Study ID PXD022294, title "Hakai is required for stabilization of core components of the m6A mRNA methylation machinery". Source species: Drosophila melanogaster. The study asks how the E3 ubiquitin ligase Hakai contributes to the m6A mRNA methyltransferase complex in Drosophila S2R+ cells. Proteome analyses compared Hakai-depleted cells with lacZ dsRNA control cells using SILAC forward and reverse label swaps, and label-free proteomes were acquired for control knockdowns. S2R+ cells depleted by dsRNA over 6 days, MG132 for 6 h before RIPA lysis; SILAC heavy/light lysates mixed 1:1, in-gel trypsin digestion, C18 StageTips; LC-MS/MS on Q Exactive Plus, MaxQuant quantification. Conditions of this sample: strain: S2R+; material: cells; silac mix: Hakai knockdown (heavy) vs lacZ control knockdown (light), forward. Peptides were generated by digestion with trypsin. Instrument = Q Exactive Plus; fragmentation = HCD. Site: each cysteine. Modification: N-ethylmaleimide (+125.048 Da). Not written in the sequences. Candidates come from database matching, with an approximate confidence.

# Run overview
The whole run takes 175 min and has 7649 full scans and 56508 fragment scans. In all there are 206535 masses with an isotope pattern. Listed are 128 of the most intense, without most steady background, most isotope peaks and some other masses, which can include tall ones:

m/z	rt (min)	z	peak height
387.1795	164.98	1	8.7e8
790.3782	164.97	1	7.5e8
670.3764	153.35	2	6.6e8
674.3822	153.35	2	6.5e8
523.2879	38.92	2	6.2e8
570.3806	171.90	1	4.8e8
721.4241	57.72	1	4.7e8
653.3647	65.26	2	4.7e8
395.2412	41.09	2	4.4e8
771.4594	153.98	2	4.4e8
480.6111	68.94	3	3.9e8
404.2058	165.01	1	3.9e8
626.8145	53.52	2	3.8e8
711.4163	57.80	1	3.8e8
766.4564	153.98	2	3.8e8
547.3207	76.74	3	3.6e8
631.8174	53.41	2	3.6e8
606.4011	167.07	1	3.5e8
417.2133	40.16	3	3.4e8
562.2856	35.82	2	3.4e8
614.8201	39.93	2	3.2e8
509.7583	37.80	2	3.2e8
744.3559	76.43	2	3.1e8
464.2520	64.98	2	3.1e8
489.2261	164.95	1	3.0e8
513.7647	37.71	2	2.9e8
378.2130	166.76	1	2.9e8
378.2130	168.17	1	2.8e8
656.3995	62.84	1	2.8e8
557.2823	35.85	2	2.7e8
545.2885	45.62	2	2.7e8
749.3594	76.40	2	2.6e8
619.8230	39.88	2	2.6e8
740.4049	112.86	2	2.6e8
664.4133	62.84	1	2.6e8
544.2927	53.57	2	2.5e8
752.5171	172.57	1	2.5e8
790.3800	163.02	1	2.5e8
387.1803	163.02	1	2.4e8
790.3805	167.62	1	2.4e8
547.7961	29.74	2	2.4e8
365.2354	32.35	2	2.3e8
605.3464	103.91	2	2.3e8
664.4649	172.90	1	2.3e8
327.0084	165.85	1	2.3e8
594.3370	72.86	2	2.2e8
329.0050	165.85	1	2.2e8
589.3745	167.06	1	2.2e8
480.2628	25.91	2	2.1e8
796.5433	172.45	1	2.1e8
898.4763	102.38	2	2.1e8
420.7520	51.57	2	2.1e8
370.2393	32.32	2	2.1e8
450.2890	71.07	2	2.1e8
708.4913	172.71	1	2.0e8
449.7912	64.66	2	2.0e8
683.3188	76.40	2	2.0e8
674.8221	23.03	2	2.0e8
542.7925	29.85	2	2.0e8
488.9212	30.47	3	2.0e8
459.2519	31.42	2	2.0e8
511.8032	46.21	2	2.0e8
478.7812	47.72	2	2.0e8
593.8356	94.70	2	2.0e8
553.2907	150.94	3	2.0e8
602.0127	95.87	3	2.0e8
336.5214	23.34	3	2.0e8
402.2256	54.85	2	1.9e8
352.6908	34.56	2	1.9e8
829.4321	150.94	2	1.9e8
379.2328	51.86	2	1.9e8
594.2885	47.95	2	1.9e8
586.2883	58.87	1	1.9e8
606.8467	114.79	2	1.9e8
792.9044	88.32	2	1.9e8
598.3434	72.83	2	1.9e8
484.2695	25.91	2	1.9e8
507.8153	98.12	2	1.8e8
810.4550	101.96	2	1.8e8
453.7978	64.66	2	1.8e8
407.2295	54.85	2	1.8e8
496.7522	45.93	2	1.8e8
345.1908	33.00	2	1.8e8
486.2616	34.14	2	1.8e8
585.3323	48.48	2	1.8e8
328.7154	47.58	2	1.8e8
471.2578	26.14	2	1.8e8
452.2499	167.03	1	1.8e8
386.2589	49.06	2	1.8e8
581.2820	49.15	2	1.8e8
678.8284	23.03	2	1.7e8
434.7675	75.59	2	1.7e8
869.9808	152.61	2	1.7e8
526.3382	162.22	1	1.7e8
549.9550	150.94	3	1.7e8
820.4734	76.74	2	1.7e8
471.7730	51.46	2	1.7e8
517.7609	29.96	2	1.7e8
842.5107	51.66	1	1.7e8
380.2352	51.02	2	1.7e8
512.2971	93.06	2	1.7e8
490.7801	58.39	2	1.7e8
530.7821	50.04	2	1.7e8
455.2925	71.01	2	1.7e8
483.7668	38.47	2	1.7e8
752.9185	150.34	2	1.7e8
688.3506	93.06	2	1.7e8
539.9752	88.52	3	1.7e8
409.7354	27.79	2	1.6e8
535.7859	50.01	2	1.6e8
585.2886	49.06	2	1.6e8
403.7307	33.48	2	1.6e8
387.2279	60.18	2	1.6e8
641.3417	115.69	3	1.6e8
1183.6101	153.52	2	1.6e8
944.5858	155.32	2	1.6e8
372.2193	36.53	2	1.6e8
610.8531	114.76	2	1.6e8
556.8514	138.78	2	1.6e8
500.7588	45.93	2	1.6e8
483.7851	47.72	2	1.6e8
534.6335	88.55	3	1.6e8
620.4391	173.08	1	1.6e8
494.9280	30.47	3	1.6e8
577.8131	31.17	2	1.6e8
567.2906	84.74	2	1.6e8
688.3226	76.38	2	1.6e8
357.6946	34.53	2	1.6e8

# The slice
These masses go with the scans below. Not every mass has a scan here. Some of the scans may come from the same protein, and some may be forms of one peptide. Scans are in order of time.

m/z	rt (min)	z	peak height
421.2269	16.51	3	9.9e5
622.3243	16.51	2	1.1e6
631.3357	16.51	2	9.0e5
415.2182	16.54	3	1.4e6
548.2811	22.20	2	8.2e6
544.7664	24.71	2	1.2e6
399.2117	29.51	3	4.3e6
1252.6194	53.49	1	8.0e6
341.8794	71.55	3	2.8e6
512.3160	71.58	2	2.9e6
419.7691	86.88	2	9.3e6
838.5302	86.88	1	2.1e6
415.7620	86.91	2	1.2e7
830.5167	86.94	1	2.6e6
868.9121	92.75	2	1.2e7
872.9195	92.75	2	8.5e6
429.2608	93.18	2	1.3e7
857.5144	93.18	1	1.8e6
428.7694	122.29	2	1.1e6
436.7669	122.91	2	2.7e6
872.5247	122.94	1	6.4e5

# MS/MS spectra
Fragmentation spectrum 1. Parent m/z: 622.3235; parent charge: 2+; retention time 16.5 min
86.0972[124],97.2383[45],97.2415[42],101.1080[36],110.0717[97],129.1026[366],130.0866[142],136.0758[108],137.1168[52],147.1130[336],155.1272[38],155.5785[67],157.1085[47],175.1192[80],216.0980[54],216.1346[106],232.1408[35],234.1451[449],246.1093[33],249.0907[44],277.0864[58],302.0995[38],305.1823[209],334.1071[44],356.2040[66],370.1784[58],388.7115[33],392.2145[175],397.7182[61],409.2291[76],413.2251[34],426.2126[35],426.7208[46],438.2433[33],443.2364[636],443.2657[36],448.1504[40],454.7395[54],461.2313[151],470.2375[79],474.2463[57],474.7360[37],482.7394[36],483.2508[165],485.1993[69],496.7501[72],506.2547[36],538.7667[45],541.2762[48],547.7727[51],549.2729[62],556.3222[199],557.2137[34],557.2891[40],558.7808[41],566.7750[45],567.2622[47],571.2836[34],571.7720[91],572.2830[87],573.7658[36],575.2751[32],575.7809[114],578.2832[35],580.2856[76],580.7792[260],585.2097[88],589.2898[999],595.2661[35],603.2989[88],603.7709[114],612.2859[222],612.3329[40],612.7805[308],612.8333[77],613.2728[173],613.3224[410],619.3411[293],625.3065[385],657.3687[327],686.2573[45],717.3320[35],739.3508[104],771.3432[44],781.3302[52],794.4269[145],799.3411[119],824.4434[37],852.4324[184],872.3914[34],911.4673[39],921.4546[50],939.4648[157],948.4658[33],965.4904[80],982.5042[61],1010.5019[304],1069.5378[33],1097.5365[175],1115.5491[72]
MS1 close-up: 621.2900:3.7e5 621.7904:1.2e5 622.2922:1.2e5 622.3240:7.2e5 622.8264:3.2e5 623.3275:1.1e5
Rank 1: RAQGPDGGLSASK
Confidence in the match: 99%
Runners-up: none
From: Nicotinate phosphoribosyltransferase (Naprt, Q9VQX4)
Assigned peaks: 147.1130 = y1 | 234.1451 = y2 | 305.1823 = y3 | 392.2145 = y4 | 619.3411 = y7 | 356.2040 = b3 | 413.2251 = b4 | 625.3065 = b6 | 739.3508 = b8 | 370.1784 = b8^2 | 852.4324 = b9 | 426.7208 = b9^2 | 939.4648 = b10 | 470.2375 = b10^2 | 1010.5019 = b11 | 1097.5365 = b12 | 549.2729 = b12^2 | 129.1026 = y1-H2O | 130.0866 = y1-NH3 | 216.1346 = y2-H2O | 1069.5378 = y12-H2O | 921.4546 = b10-H2O | 461.2313 = b10-H2O^2 | 496.7501 = b11-H2O^2 | 824.4434 = a9 | 911.4673 = a10 | 982.5042 = a11 | 613.3224 = precursor-H2O^2 | 246.1093 = internal SAS | 86.0972 = immonium L/I | 101.1080 = immonium K

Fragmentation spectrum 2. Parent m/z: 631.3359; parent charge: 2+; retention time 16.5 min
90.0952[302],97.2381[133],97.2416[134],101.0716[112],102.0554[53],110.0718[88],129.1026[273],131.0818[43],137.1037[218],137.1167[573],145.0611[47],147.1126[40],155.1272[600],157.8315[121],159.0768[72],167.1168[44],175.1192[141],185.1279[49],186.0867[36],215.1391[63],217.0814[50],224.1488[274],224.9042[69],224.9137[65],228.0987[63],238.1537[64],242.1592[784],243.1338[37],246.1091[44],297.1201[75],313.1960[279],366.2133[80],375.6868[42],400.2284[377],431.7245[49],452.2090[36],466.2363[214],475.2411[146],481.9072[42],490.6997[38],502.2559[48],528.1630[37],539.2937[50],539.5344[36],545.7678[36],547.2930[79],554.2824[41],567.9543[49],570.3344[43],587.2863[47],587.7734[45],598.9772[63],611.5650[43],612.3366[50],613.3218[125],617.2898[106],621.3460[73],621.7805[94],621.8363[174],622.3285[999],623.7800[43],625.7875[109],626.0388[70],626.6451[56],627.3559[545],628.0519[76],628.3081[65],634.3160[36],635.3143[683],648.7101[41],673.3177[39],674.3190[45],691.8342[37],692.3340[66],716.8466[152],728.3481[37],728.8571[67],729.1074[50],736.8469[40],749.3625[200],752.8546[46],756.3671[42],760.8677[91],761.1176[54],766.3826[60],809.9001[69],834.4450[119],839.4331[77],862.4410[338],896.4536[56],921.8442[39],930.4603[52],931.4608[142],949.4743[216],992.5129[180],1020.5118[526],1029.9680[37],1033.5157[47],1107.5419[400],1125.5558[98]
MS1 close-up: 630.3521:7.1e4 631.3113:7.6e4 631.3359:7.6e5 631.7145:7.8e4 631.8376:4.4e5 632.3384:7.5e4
Rank 1: R(+10)AQGPDGGLSASK(+8)
Confidence in the match: 99%
Runners-up: none
From: Nicotinate phosphoribosyltransferase (Naprt, Q9VQX4)
Assigned peaks: 155.1272 = y1 | 242.1592 = y2 | 313.1960 = y3 | 400.2284 = y4 | 570.3344 = y6 | 627.3559 = y7 | 839.4331 = y9 | 896.4536 = y10 | 238.1537 = b2 | 366.2133 = b3 | 635.3143 = b6 | 692.3340 = b7 | 749.3625 = b8 | 862.4410 = b9 | 431.7245 = b9^2 | 949.4743 = b10 | 475.2411 = b10^2 | 1020.5118 = b11 | 1107.5419 = b12 | 137.1167 = y1-H2O | 224.1488 = y2-H2O | 674.3190 = b7-H2O | 931.4608 = b10-H2O | 466.2363 = b10-H2O^2 | 834.4450 = a9 | 992.5129 = a11 | 622.3285 = precursor-H2O^2 | 131.0818 = internal SA-CO | 159.0768 = internal SA | 186.0867 = internal QG | 228.0987 = internal SAS-H2O | 246.1091 = internal SAS | 101.0716 = immonium Q

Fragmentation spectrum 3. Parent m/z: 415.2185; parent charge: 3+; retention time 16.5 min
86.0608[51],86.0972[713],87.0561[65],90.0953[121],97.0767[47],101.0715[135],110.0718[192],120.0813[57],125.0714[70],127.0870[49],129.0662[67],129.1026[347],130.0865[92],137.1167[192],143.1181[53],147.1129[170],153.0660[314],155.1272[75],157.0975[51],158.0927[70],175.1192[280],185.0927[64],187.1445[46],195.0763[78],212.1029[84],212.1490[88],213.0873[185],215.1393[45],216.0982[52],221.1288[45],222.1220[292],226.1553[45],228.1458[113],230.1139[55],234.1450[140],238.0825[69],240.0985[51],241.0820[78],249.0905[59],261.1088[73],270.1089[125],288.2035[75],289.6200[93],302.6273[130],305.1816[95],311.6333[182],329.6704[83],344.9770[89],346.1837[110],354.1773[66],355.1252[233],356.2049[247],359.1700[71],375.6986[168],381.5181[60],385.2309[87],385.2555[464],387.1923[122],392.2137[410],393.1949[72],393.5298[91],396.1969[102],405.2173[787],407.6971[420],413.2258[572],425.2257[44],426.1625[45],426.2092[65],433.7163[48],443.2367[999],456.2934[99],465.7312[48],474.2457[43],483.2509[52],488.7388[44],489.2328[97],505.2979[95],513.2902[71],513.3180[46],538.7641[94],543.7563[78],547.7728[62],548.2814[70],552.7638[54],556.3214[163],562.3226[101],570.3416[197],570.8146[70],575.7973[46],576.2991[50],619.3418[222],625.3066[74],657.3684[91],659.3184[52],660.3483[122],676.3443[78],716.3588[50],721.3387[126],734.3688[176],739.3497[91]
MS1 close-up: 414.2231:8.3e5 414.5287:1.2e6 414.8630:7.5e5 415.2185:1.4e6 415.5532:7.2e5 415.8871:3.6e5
The same neutral mass as scan 1, in a different charge state and at about the same time. Shared peaks include that scan's b4, b6, b8, y1, y2, y3, y4 and y7.
Rank 1: RAQGPDGGLSASK
Confidence in the match: 99%
Runners-up: none
From: Nicotinate phosphoribosyltransferase (Naprt, Q9VQX4)
Assigned peaks: 147.1129 = y1 | 234.1450 = y2 | 305.1816 = y3 | 392.2137 = y4 | 505.2979 = y5 | 562.3226 = y6 | 619.3418 = y7 | 734.3688 = y8 | 228.1458 = b2 | 356.2049 = b3 | 413.2258 = b4 | 625.3066 = b6 | 739.3497 = b8 | 129.1026 = y1-H2O | 130.0865 = y1-NH3 | 716.3588 = y8-H2O | 407.6971 = y9-NH3^2 | 396.1969 = b4-NH3 | 721.3387 = b8-H2O | 385.2309 = a4 | 270.1089 = internal GPD | 354.1773 = internal AQGP | 86.0972 = immonium L/I | 101.0715 = immonium Q
Looks chimeric with: M(ox)EGNHTLPNGR, charge 3, m/z 414.53; its peaks: 175.1192 = y1 | 346.1837 = y3 | 443.2367 = y4 | 556.3214 = y5 | 657.3684 = y6

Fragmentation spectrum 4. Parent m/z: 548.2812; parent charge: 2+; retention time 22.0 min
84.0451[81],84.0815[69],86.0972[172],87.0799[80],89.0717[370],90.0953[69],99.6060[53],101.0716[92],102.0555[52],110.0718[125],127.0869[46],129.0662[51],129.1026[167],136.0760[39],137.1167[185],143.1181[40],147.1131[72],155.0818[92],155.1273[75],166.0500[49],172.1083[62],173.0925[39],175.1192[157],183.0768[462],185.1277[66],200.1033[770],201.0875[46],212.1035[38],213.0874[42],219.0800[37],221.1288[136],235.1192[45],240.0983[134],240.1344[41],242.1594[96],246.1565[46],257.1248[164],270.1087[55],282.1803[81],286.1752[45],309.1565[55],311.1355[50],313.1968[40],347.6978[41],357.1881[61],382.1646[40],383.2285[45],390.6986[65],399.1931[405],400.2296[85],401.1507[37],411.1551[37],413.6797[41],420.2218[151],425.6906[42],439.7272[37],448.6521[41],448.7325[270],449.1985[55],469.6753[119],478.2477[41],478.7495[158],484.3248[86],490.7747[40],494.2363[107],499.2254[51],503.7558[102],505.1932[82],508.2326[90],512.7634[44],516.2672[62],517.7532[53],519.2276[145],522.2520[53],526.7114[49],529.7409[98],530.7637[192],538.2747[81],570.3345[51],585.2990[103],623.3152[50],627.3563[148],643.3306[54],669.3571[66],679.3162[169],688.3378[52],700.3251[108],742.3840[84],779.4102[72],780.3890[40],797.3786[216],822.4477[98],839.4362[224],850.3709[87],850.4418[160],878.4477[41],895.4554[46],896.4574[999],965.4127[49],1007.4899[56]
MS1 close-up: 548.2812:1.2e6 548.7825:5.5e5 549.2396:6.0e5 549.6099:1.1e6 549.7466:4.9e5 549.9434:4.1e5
Against scan 2, this peptide measures about 166.11 Da lighter. The peaks in common include scan 2's y1, y2, y3, y4, y6, y7, y9 and y10. Moved by the same mass: that scan's b3 to 200.1033 (b2 here).
Rank 1: AQGPDGGLSASK(+8)
Confidence in the match: 99%
Runners-up: none
From: Nicotinate phosphoribosyltransferase (Naprt, Q9VQX4)
Assigned peaks: 155.1273 = y1 | 242.1594 = y2 | 313.1968 = y3 | 400.2296 = y4 | 570.3345 = y6 | 627.3563 = y7 | 742.3840 = y8 | 839.4362 = y9 | 420.2218 = y9^2 | 896.4574 = y10 | 448.7325 = y10^2 | 512.7634 = y11^2 | 200.1033 = b2 | 257.1248 = b3 | 137.1167 = y1-H2O | 878.4477 = y10-H2O | 439.7272 = y10-H2O^2 | 1007.4899 = y11-NH3 | 503.7558 = y11-H2O^2 | 183.0768 = b2-NH3 | 240.0983 = b3-NH3 | 172.1083 = a2 | 127.0869 = internal GP-CO | 155.0818 = internal GP | 213.0874 = internal PD | 270.1087 = internal GPD | 84.0451 = immonium Q-NH3 | 86.0972 = immonium L/I | 101.0716 = immonium Q

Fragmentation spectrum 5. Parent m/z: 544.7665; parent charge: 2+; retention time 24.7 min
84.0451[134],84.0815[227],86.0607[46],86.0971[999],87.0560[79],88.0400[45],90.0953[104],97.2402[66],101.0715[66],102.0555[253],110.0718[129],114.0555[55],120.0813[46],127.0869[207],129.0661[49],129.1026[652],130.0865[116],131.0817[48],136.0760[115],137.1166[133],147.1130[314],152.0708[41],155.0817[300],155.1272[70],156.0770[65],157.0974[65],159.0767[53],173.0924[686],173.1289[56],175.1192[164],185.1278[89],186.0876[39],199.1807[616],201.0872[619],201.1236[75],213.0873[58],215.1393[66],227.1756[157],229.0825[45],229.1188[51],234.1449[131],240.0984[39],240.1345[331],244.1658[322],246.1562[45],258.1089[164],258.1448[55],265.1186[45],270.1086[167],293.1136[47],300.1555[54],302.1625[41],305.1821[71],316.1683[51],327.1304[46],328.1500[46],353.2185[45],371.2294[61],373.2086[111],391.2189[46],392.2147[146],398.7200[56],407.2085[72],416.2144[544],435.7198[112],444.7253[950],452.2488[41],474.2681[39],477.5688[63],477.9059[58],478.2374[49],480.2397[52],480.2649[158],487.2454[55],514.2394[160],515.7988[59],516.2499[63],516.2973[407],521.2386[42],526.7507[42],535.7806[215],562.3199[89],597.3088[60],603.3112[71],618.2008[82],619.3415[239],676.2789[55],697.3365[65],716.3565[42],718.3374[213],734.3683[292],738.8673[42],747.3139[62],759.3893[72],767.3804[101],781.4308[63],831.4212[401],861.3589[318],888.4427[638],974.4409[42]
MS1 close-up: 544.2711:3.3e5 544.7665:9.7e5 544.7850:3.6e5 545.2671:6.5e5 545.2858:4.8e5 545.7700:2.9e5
Relative to scan 1, this peptide measures about 155.11 Da lighter. Shared peaks include scan 1's y1, y2, y3, y4 and y7. Shifted by that mass: scan 1's b3 to 201.0872 (b2 here), b4 to 258.1089 (b3 here).
Rank 1: AQ(deam)GPDGGLSASK
Confidence in the match: 98%
Runners-up: none
From: Nicotinate phosphoribosyltransferase (Naprt, Q9VQX4)
Assigned peaks: 147.1130 = y1 | 234.1449 = y2 | 305.1821 = y3 | 392.2147 = y4 | 562.3199 = y6 | 619.3415 = y7 | 734.3683 = y8 | 831.4212 = y9 | 416.2144 = y9^2 | 888.4427 = y10 | 444.7253 = y10^2 | 201.0872 = b2 | 258.1089 = b3 | 129.1026 = y1-H2O | 130.0865 = y1-NH3 | 716.3565 = y8-H2O | 407.2085 = y9-H2O^2 | 435.7198 = y10-H2O^2 | 240.0984 = b3-H2O | 173.0924 = a2 | 127.0869 = internal GP-CO | 131.0817 = internal SA-CO | 155.0817 = internal GP | 159.0767 = internal SA | 173.1289 = internal LS-CO | 201.1236 = internal LS | 213.0873 = internal PD | 240.1345 = internal GLS-H2O | 258.1448 = internal GLS | 270.1086 = internal GPD | 327.1304 = internal GPDG | 84.0815 = immonium K-NH3 | 86.0971 = immonium L/I | 88.0400 = immonium D

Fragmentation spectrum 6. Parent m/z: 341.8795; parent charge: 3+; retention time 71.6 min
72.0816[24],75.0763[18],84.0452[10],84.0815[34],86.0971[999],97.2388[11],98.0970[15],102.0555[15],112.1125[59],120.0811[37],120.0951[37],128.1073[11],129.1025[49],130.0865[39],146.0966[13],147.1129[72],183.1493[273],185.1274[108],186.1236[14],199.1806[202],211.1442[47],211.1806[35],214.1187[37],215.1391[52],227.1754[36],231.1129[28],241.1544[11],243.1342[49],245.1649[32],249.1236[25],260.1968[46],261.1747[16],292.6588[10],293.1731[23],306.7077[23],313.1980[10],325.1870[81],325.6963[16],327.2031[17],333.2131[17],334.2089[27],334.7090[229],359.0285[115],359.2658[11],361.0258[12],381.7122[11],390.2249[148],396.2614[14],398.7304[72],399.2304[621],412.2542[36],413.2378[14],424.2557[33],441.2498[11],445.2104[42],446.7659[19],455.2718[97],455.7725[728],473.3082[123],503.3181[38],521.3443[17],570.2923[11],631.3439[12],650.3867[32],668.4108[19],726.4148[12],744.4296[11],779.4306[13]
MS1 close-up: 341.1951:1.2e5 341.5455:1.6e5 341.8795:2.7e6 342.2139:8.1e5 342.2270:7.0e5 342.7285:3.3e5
Rank 1: LLEFGLR(+10)R(+10)
Confidence in the match: 98%
Runners-up: none
From: Nicotinate phosphoribosyltransferase (Naprt, Q9VQX4)
Assigned peaks: 185.1274 = y1 | 521.3443 = y4 | 261.1747 = y4^2 | 668.4108 = y5 | 334.7090 = y5^2 | 399.2304 = y6^2 | 455.7725 = y7^2 | 227.1754 = b2 | 334.2089 = y2-NH3 | 390.2249 = y6-H2O^2 | 446.7659 = y7-H2O^2 | 199.1806 = a2 | 215.1391 = internal LE-CO | 243.1342 = internal LE | 84.0452 = immonium E-H2O | 86.0971 = immonium L/I | 102.0555 = immonium E | 120.0811 = immonium F

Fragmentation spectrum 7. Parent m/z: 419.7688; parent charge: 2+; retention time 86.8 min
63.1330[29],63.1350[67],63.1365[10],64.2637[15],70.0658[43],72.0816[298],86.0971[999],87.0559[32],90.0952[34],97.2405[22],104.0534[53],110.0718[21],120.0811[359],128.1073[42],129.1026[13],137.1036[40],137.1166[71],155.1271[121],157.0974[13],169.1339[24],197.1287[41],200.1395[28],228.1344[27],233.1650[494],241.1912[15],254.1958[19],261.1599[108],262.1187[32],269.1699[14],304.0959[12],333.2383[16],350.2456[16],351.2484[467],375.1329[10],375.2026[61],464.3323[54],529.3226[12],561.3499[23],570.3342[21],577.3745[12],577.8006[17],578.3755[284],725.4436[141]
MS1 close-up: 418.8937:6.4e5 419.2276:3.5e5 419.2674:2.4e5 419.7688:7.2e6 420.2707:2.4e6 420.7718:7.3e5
Rank 1: LFNIPVK(+8)
Confidence in the match: 99%
Runners-up: none
From: Nicotinate phosphoribosyltransferase (Naprt, Q9VQX4)
Assigned peaks: 155.1271 = y1 | 254.1958 = y2 | 351.2484 = y3 | 464.3323 = y4 | 578.3755 = y5 | 725.4436 = y6 | 261.1599 = b2 | 375.2026 = b3 | 137.1166 = y1-H2O | 333.2383 = y3-H2O | 561.3499 = y5-NH3 | 233.1650 = a2 | 169.1339 = internal PV-CO | 197.1287 = internal PV | 200.1395 = internal NI-CO | 228.1344 = internal NI | 262.1187 = internal FN | 70.0658 = immonium P | 72.0816 = immonium V | 86.0971 = immonium L/I | 87.0559 = immonium N | 120.0811 = immonium F

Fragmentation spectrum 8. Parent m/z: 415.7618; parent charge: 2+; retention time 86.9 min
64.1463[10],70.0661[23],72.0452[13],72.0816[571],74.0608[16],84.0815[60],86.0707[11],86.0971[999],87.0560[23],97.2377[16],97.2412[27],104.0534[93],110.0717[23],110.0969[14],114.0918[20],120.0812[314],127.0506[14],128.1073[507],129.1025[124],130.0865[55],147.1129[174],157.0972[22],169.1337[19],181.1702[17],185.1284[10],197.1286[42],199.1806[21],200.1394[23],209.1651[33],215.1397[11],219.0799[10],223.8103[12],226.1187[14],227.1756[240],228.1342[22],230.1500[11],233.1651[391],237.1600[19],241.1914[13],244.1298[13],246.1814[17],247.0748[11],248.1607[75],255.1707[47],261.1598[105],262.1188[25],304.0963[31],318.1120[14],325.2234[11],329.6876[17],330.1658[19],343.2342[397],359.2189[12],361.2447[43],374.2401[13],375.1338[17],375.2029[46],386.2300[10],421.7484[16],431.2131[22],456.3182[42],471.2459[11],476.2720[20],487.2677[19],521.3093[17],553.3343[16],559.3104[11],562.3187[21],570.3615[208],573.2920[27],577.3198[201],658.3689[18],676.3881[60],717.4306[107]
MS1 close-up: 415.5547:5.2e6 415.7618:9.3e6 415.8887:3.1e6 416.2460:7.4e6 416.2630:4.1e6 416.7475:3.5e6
Against scan 7, the neutral mass is about 8.01 Da lighter. Shared peaks include that scan's b2 and b3. Shifted by that mass: scan 7's y1 to 147.1129, y2 to 246.1814, y3 to 343.2342, y4 to 456.3182, y5 to 570.3615.
Rank 1: LFNIPVK
Confidence in the match: 99%
Runners-up: none
From: Nicotinate phosphoribosyltransferase (Naprt, Q9VQX4)
Assigned peaks: 147.1129 = y1 | 246.1814 = y2 | 343.2342 = y3 | 456.3182 = y4 | 570.3615 = y5 | 717.4306 = y6 | 359.2189 = y6^2 | 261.1598 = b2 | 375.2029 = b3 | 129.1025 = y1-H2O | 130.0865 = y1-NH3 | 325.2234 = y3-H2O | 553.3343 = y5-NH3 | 233.1651 = a2 | 169.1337 = internal PV-CO | 197.1286 = internal PV | 200.1394 = internal NI-CO | 228.1342 = internal NI | 262.1188 = internal FN | 70.0661 = immonium P | 72.0816 = immonium V | 84.0815 = immonium K-NH3 | 86.0971 = immonium L/I | 87.0560 = immonium N | 120.0812 = immonium F

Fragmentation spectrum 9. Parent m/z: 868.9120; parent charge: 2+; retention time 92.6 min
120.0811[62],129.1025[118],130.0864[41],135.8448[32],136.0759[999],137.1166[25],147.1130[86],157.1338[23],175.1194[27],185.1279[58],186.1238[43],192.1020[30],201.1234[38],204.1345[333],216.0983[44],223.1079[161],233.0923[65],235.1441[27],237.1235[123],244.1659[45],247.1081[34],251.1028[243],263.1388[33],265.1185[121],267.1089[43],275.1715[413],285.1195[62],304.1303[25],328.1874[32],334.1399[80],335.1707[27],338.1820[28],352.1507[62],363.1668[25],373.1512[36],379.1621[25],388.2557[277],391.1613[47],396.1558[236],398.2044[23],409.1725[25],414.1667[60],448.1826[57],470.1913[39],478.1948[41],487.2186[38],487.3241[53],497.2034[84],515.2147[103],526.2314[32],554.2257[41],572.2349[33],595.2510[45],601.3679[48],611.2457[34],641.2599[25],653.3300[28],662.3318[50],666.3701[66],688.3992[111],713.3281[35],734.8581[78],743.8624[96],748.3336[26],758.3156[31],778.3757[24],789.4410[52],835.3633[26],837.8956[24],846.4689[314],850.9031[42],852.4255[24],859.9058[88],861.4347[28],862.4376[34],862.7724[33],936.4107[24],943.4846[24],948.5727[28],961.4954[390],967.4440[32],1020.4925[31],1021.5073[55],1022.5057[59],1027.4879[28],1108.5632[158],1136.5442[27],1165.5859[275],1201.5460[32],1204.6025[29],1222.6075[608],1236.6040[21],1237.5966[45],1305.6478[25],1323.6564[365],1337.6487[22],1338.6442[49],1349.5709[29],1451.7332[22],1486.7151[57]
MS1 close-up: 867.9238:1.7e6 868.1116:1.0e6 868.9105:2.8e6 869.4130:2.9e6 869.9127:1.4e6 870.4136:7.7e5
Rank 1: YSYTGGFDGTSNVLAGK
Confidence in the match: 99%
Runners-up: none
From: Nicotinate phosphoribosyltransferase (Naprt, Q9VQX4)
Assigned peaks: 147.1130 = y1 | 204.1345 = y2 | 275.1715 = y3 | 388.2557 = y4 | 487.3241 = y5 | 601.3679 = y6 | 688.3992 = y7 | 789.4410 = y8 | 846.4689 = y9 | 961.4954 = y10 | 1108.5632 = y11 | 1165.5859 = y12 | 1222.6075 = y13 | 1323.6564 = y14 | 662.3318 = y14^2 | 1486.7151 = y15 | 743.8624 = y15^2 | 251.1028 = b2 | 414.1667 = b3 | 515.2147 = b4 | 572.2349 = b5 | 1349.5709 = b13 | 129.1025 = y1-H2O | 130.0864 = y1-NH3 | 186.1238 = y2-H2O | 943.4846 = y10-H2O | 1204.6025 = y13-H2O | 1305.6478 = y14-H2O | 653.3300 = y14-H2O^2 | 734.8581 = y15-H2O^2 | 778.3757 = y16-H2O^2 | 233.0923 = b2-H2O | 396.1558 = b3-H2O | 497.2034 = b4-H2O | 554.2257 = b5-H2O | 611.2457 = b6-H2O | 758.3156 = b7-H2O | 223.1079 = a2 | 487.2186 = a4 | 859.9058 = precursor-H2O^2 | 157.1338 = internal LA-CO | 185.1279 = internal LA | 216.0983 = internal TGG | 237.1235 = internal YT-CO | 247.1081 = internal YT-H2O | 265.1185 = internal YT | 334.1399 = internal SYT-H2O | 352.1507 = internal SYT | 363.1668 = internal TGGF | 379.1621 = internal YTGG | 409.1725 = internal SYTG | 120.0811 = immonium F | 136.0759 = immonium Y

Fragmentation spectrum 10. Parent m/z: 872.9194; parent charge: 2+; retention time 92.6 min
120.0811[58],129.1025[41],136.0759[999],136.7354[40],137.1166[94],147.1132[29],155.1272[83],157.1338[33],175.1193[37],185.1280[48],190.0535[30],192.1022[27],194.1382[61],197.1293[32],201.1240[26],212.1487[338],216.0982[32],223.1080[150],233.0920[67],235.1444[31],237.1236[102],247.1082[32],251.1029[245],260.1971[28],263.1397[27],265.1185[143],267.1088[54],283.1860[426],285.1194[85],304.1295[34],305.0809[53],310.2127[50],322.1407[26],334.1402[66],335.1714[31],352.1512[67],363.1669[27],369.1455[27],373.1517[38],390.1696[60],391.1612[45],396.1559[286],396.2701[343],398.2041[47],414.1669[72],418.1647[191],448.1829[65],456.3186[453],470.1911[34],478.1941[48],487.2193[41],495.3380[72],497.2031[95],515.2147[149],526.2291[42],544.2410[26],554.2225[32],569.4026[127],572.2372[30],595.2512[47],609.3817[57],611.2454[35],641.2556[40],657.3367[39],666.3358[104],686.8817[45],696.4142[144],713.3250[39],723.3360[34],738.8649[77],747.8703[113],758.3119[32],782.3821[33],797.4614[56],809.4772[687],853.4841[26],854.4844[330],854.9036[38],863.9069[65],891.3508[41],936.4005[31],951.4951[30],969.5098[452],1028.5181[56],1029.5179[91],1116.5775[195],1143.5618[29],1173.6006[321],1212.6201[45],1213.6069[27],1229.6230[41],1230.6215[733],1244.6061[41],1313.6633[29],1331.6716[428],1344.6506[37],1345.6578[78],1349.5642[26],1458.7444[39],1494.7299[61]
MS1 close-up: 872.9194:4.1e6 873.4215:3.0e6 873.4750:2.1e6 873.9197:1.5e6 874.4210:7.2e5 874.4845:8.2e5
Compared with scan 9, this peptide measures about 8.01 Da heavier. Recurring here: scan 9's b2, b3, b4, b5 and b13. Moved by the same mass: scan 9's y1 to 155.1272, y2 to 212.1487, y3 to 283.1860, y4 to 396.2701, y5 to 495.3380.
Rank 1: YSYTGGFDGTSNVLAGK(+8)
Confidence in the match: 99%
Runners-up: none
From: Nicotinate phosphoribosyltransferase (Naprt, Q9VQX4)
Assigned peaks: 155.1272 = y1 | 212.1487 = y2 | 283.1860 = y3 | 396.2701 = y4 | 495.3380 = y5 | 609.3817 = y6 | 696.4142 = y7 | 797.4614 = y8 | 854.4844 = y9 | 969.5098 = y10 | 1116.5775 = y11 | 1173.6006 = y12 | 1230.6215 = y13 | 1331.6716 = y14 | 666.3358 = y14^2 | 1494.7299 = y15 | 747.8703 = y15^2 | 251.1029 = b2 | 414.1669 = b3 | 515.2147 = b4 | 572.2372 = b5 | 891.3508 = b8 | 1349.5642 = b13 | 137.1166 = y1-H2O | 194.1382 = y2-H2O | 951.4951 = y10-H2O | 1212.6201 = y13-H2O | 1313.6633 = y14-H2O | 657.3367 = y14-H2O^2 | 738.8649 = y15-H2O^2 | 782.3821 = y16-H2O^2 | 233.0920 = b2-H2O | 396.1559 = b3-H2O | 497.2031 = b4-H2O | 554.2225 = b5-H2O | 611.2454 = b6-H2O | 758.3119 = b7-H2O | 223.1080 = a2 | 487.2193 = a4 | 544.2410 = a5 | 863.9069 = precursor-H2O^2 | 157.1338 = internal LA-CO | 185.1280 = internal LA | 216.0982 = internal TGG | 237.1236 = internal YT-CO | 247.1082 = internal YT-H2O | 265.1185 = internal YT | 304.1295 = internal YTG-H2O | 322.1407 = internal YTG | 334.1402 = internal SYT-H2O | 352.1512 = internal SYT | 363.1669 = internal TGGF | 120.0811 = immonium F | 136.0759 = immonium Y

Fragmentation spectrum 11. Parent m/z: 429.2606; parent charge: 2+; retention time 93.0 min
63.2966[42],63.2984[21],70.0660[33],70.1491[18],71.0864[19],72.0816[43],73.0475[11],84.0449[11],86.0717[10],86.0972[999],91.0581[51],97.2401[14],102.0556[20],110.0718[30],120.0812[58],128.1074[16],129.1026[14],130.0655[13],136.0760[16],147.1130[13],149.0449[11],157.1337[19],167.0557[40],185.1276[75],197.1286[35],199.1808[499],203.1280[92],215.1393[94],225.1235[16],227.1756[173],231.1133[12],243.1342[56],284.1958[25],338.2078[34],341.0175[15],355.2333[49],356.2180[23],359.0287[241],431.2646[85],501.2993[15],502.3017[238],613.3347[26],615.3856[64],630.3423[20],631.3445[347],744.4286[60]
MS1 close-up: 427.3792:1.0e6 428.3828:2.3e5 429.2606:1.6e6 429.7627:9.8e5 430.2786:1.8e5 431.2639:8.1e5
Compared with scan 6, this peptide measures about 166.11 Da lighter. Recurring here: scan 6's b2 and y1. Shifted by that mass: scan 6's y4 to 355.2333 (y3 here), y5 to 502.3017 (y4 here).
Rank 1: LLEFGLR(+10)
Confidence in the match: 99%
Runners-up: none
From: Nicotinate phosphoribosyltransferase (Naprt, Q9VQX4)
Assigned peaks: 185.1276 = y1 | 355.2333 = y3 | 502.3017 = y4 | 631.3445 = y5 | 744.4286 = y6 | 227.1756 = b2 | 356.2180 = b3 | 613.3347 = y5-H2O | 338.2078 = b3-H2O | 199.1808 = a2 | 215.1393 = internal LE-CO | 225.1235 = internal LE-H2O | 243.1342 = internal LE | 84.0449 = immonium E-H2O | 86.0972 = immonium L/I | 102.0556 = immonium E | 120.0812 = immonium F

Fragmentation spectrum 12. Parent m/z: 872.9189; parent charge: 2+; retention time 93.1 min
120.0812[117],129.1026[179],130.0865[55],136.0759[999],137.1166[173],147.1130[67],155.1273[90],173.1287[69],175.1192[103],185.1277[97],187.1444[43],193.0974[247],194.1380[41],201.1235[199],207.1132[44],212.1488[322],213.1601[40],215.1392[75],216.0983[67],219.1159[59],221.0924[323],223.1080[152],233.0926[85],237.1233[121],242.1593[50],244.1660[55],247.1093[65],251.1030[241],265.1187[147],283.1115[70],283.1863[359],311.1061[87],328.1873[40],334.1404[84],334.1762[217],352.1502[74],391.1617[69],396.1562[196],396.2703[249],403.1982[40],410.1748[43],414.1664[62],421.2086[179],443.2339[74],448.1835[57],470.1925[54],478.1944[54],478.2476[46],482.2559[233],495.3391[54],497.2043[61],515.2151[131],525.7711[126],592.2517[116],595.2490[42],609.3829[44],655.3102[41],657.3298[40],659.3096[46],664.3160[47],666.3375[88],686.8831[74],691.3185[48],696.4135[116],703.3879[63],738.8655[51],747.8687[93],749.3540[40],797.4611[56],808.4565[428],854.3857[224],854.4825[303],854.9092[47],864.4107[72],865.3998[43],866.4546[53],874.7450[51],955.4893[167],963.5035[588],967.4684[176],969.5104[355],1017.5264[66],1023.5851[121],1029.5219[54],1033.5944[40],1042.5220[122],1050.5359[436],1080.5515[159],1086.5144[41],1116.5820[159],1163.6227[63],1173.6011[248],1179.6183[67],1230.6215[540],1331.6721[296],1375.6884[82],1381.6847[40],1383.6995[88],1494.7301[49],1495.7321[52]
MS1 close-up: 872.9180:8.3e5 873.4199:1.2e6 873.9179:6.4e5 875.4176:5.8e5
The same precursor as scan 10 and at about the same time. Shared peaks include that scan's y10, y11, y12, y13, y14, y14^2, y15 and y15^2.
Rank 1: YSYTGGFDGTSNVLAGK(+8)
Confidence in the match: 99%
Runners-up: none
From: Nicotinate phosphoribosyltransferase (Naprt, Q9VQX4)
Assigned peaks: 155.1273 = y1 | 212.1488 = y2 | 283.1863 = y3 | 396.2703 = y4 | 495.3391 = y5 | 609.3829 = y6 | 696.4135 = y7 | 797.4611 = y8 | 854.4825 = y9 | 969.5104 = y10 | 1116.5820 = y11 | 1173.6011 = y12 | 1230.6215 = y13 | 1331.6721 = y14 | 666.3375 = y14^2 | 1494.7301 = y15 | 747.8687 = y15^2 | 251.1030 = b2 | 414.1664 = b3 | 515.2151 = b4 | 137.1166 = y1-H2O | 194.1380 = y2-H2O | 657.3298 = y14-H2O^2 | 738.8655 = y15-H2O^2 | 233.0926 = b2-H2O | 396.1562 = b3-H2O | 497.2043 = b4-H2O | 223.1080 = a2 | 864.4107 = precursor-NH3^2 | 185.1277 = internal LA | 213.1601 = internal VL | 216.0983 = internal TGG | 237.1233 = internal YT-CO | 247.1093 = internal YT-H2O | 265.1187 = internal YT | 334.1404 = internal SYT-H2O | 352.1502 = internal SYT | 120.0812 = immonium F | 136.0759 = immonium Y | 1495.7321 = y15 iso1

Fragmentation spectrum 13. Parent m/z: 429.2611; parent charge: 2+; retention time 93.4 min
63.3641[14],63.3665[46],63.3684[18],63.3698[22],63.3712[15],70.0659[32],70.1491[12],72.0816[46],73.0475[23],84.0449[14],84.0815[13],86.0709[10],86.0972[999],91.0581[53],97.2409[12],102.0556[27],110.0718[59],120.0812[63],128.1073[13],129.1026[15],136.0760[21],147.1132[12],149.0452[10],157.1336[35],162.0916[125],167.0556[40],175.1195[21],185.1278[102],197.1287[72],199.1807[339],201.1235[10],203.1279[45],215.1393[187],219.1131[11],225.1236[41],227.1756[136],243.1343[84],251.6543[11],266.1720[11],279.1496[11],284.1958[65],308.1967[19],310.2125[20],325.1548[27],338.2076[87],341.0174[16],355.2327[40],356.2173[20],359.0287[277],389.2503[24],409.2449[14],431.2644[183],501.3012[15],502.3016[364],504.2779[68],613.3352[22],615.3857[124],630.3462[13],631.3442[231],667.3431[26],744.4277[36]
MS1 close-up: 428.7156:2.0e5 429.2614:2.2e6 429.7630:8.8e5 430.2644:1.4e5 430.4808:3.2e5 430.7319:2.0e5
Same precursor as scan 11 and at about the same time. Shared peaks include scan 11's b2, b3, y1, y3, y4, y5 and y6.
Rank 1: LLEFGLR(+10)
Confidence in the match: 98%
Runners-up: none
From: Nicotinate phosphoribosyltransferase (Naprt, Q9VQX4)
Assigned peaks: 185.1278 = y1 | 355.2327 = y3 | 502.3016 = y4 | 251.6543 = y4^2 | 631.3442 = y5 | 744.4277 = y6 | 227.1756 = b2 | 356.2173 = b3 | 613.3352 = y5-H2O | 338.2076 = b3-H2O | 199.1807 = a2 | 215.1393 = internal LE-CO | 225.1236 = internal LE-H2O | 243.1343 = internal LE | 84.0449 = immonium E-H2O | 86.0972 = immonium L/I | 102.0556 = immonium E | 120.0812 = immonium F

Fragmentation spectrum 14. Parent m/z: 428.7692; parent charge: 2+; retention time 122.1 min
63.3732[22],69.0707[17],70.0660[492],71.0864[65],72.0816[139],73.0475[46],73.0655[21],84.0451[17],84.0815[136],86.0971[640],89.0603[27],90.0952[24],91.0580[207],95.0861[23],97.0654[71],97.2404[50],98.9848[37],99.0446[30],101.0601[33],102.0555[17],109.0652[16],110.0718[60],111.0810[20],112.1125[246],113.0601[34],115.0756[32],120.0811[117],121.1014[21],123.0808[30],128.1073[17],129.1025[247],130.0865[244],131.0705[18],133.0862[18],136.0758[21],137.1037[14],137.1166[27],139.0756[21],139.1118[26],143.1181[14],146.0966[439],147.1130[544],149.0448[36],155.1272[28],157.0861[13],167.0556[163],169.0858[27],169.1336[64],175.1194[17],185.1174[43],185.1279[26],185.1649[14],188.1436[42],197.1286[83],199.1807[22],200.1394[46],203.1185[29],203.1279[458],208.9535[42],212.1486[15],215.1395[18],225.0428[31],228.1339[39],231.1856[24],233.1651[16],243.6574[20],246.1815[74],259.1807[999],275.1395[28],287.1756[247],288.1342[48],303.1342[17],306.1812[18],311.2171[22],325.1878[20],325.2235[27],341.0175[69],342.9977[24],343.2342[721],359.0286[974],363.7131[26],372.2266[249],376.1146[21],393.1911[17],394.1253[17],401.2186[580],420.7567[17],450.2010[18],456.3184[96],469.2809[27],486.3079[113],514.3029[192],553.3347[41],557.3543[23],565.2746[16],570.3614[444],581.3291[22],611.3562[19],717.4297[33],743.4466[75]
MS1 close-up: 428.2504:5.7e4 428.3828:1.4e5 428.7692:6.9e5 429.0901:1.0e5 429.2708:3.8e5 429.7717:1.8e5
Compared with scan 8, the neutral mass is about 26.01 Da heavier. Shared peaks include that scan's y1, y2, y3, y4, y5 and y6. Shifted by that mass: that scan's b2 to 287.1756, b3 to 401.2186.
Rank 1: (+26)-LFNIPVK
Confidence in the match: 80%
Runners-up: none
From: Nicotinate phosphoribosyltransferase (Naprt, Q9VQX4), if the peptide is right
Assigned peaks: 147.1130 = y1 | 246.1815 = y2 | 343.2342 = y3 | 456.3184 = y4 | 570.3614 = y5 | 717.4297 = y6 | 287.1756 = b2 | 401.2186 = b3 | 514.3029 = b4 | 611.3562 = b5 | 129.1025 = y1-H2O | 130.0865 = y1-NH3 | 325.2235 = y3-H2O | 553.3347 = y5-NH3 | 112.1125 = a1 | 259.1807 = a2 | 486.3079 = a4 | 169.1336 = internal PV-CO | 197.1286 = internal PV | 200.1394 = internal NI-CO | 228.1339 = internal NI | 325.1878 = internal NIP | 70.0660 = immonium P | 72.0816 = immonium V | 84.0815 = immonium K-NH3 | 86.0971 = immonium L/I | 120.0811 = immonium F

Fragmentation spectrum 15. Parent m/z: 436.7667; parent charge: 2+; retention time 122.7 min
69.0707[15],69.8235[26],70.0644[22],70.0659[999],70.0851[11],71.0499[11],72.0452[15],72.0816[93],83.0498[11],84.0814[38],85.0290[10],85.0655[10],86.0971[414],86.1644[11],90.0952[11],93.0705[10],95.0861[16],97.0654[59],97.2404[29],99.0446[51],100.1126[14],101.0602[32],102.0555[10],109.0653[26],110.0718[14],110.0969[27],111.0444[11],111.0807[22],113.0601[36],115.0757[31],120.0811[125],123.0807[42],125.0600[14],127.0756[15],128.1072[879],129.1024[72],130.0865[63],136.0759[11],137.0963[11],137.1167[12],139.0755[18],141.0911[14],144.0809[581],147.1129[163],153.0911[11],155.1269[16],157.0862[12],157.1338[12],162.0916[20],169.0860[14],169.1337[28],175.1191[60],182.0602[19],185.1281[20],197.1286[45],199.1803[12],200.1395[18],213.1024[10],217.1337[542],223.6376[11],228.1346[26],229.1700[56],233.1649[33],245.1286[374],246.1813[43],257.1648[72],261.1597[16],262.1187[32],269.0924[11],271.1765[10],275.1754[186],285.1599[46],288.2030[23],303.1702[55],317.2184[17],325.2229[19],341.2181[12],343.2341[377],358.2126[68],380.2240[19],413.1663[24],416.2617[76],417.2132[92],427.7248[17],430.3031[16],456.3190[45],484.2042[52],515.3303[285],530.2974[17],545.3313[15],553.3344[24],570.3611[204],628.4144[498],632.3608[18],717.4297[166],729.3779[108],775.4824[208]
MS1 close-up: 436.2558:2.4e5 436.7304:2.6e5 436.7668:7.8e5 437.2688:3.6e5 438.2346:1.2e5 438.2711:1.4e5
Compared with scan 8, the neutral mass is about 42.01 Da heavier. The peaks in common include scan 8's y1, y2, y3, y4, y5 and y6. Shifted by that mass: that scan's b2 to 303.1702, b3 to 417.2132.
Rank 1: (ac)-LFNIPVK
Confidence in the match: 85%
Runners-up: none
From: Nicotinate phosphoribosyltransferase (Naprt, Q9VQX4)
Assigned peaks: 147.1129 = y1 | 246.1813 = y2 | 343.2341 = y3 | 456.3190 = y4 | 570.3611 = y5 | 717.4297 = y6 | 303.1702 = b2 | 417.2132 = b3 | 530.2974 = b4 | 129.1024 = y1-H2O | 130.0865 = y1-NH3 | 325.2229 = y3-H2O | 553.3344 = y5-NH3 | 285.1599 = b2-H2O | 128.1072 = a1 | 275.1754 = a2 | 70.0644 = immonium P | 72.0816 = immonium V | 84.0814 = immonium K-NH3 | 86.0971 = immonium L/I | 120.0811 = immonium F

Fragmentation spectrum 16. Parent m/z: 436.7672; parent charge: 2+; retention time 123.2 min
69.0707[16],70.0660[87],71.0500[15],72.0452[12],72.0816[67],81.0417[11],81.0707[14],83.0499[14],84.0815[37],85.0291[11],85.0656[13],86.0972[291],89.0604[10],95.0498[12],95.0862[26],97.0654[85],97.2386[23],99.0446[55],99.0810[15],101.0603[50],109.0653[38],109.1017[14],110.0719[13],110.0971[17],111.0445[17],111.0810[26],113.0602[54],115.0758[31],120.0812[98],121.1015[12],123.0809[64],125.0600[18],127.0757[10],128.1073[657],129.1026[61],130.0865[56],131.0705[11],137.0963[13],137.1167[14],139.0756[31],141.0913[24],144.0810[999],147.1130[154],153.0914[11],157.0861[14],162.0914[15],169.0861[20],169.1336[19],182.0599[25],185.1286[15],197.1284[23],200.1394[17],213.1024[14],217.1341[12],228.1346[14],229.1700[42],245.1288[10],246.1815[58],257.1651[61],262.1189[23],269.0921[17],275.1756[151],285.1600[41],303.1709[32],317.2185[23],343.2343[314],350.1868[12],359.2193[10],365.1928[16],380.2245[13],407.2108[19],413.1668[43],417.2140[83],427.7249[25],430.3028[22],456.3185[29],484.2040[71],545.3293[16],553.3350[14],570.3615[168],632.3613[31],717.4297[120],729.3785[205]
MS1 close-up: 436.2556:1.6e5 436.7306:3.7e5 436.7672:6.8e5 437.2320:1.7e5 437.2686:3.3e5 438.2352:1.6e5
The same precursor as scan 15 and at about the same time. Recurring here: scan 15's b2, b3, y1, y2, y3, y4, y5 and y6.
Rank 1: (ac)-LFNIPVK
Confidence in the match: 85%
Runners-up: none
From: Nicotinate phosphoribosyltransferase (Naprt, Q9VQX4)
Assigned peaks: 147.1130 = y1 | 246.1815 = y2 | 343.2343 = y3 | 456.3185 = y4 | 570.3615 = y5 | 717.4297 = y6 | 359.2193 = y6^2 | 303.1709 = b2 | 417.2140 = b3 | 129.1026 = y1-H2O | 130.0865 = y1-NH3 | 553.3350 = y5-NH3 | 285.1600 = b2-H2O | 128.1073 = a1 | 275.1756 = a2 | 169.1336 = internal PV-CO | 197.1284 = internal PV | 200.1394 = internal NI-CO | 228.1346 = internal NI | 262.1189 = internal FN | 70.0660 = immonium P | 72.0816 = immonium V | 84.0815 = immonium K-NH3 | 86.0972 = immonium L/I | 120.0812 = immonium F

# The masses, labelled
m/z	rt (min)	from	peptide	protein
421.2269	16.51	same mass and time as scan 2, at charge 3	R(+10)AQGPDGGLSASK(+8)	Naprt
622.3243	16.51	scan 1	RAQGPDGGLSASK	Naprt
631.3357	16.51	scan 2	R(+10)AQGPDGGLSASK(+8)	Naprt
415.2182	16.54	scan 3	RAQGPDGGLSASK	Naprt
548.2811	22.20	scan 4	AQGPDGGLSASK(+8)	Naprt
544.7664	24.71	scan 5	AQ(deam)GPDGGLSASK	Naprt
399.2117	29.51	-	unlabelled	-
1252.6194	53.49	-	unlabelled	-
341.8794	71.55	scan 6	LLEFGLR(+10)R(+10)	Naprt
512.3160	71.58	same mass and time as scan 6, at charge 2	LLEFGLR(+10)R(+10)	Naprt
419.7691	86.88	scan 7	LFNIPVK(+8)	Naprt
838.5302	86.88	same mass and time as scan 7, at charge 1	LFNIPVK(+8)	Naprt
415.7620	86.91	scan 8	LFNIPVK	Naprt
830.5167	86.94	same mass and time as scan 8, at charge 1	LFNIPVK	Naprt
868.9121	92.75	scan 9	YSYTGGFDGTSNVLAGK	Naprt
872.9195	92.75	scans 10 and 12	YSYTGGFDGTSNVLAGK(+8)	Naprt
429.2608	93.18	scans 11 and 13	LLEFGLR(+10)	Naprt
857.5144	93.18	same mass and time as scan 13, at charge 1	LLEFGLR(+10)	Naprt
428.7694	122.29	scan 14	(+26)-LFNIPVK (uncertain)	Naprt, if the peptide is right
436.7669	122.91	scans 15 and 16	(ac)-LFNIPVK	Naprt
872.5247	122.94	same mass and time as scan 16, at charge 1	(ac)-LFNIPVK	Naprt

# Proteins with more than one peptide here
- Scans 1, 2, 3, 4, 5, 6, 7, 8, 9, 10, 11, 12, 13, 15 and 16: 6 peptides of Nicotinate phosphoribosyltransferase (Naprt, Q9VQX4). These scans cover residues 177-220 of its 555 residues. Scan 14 may belong here too.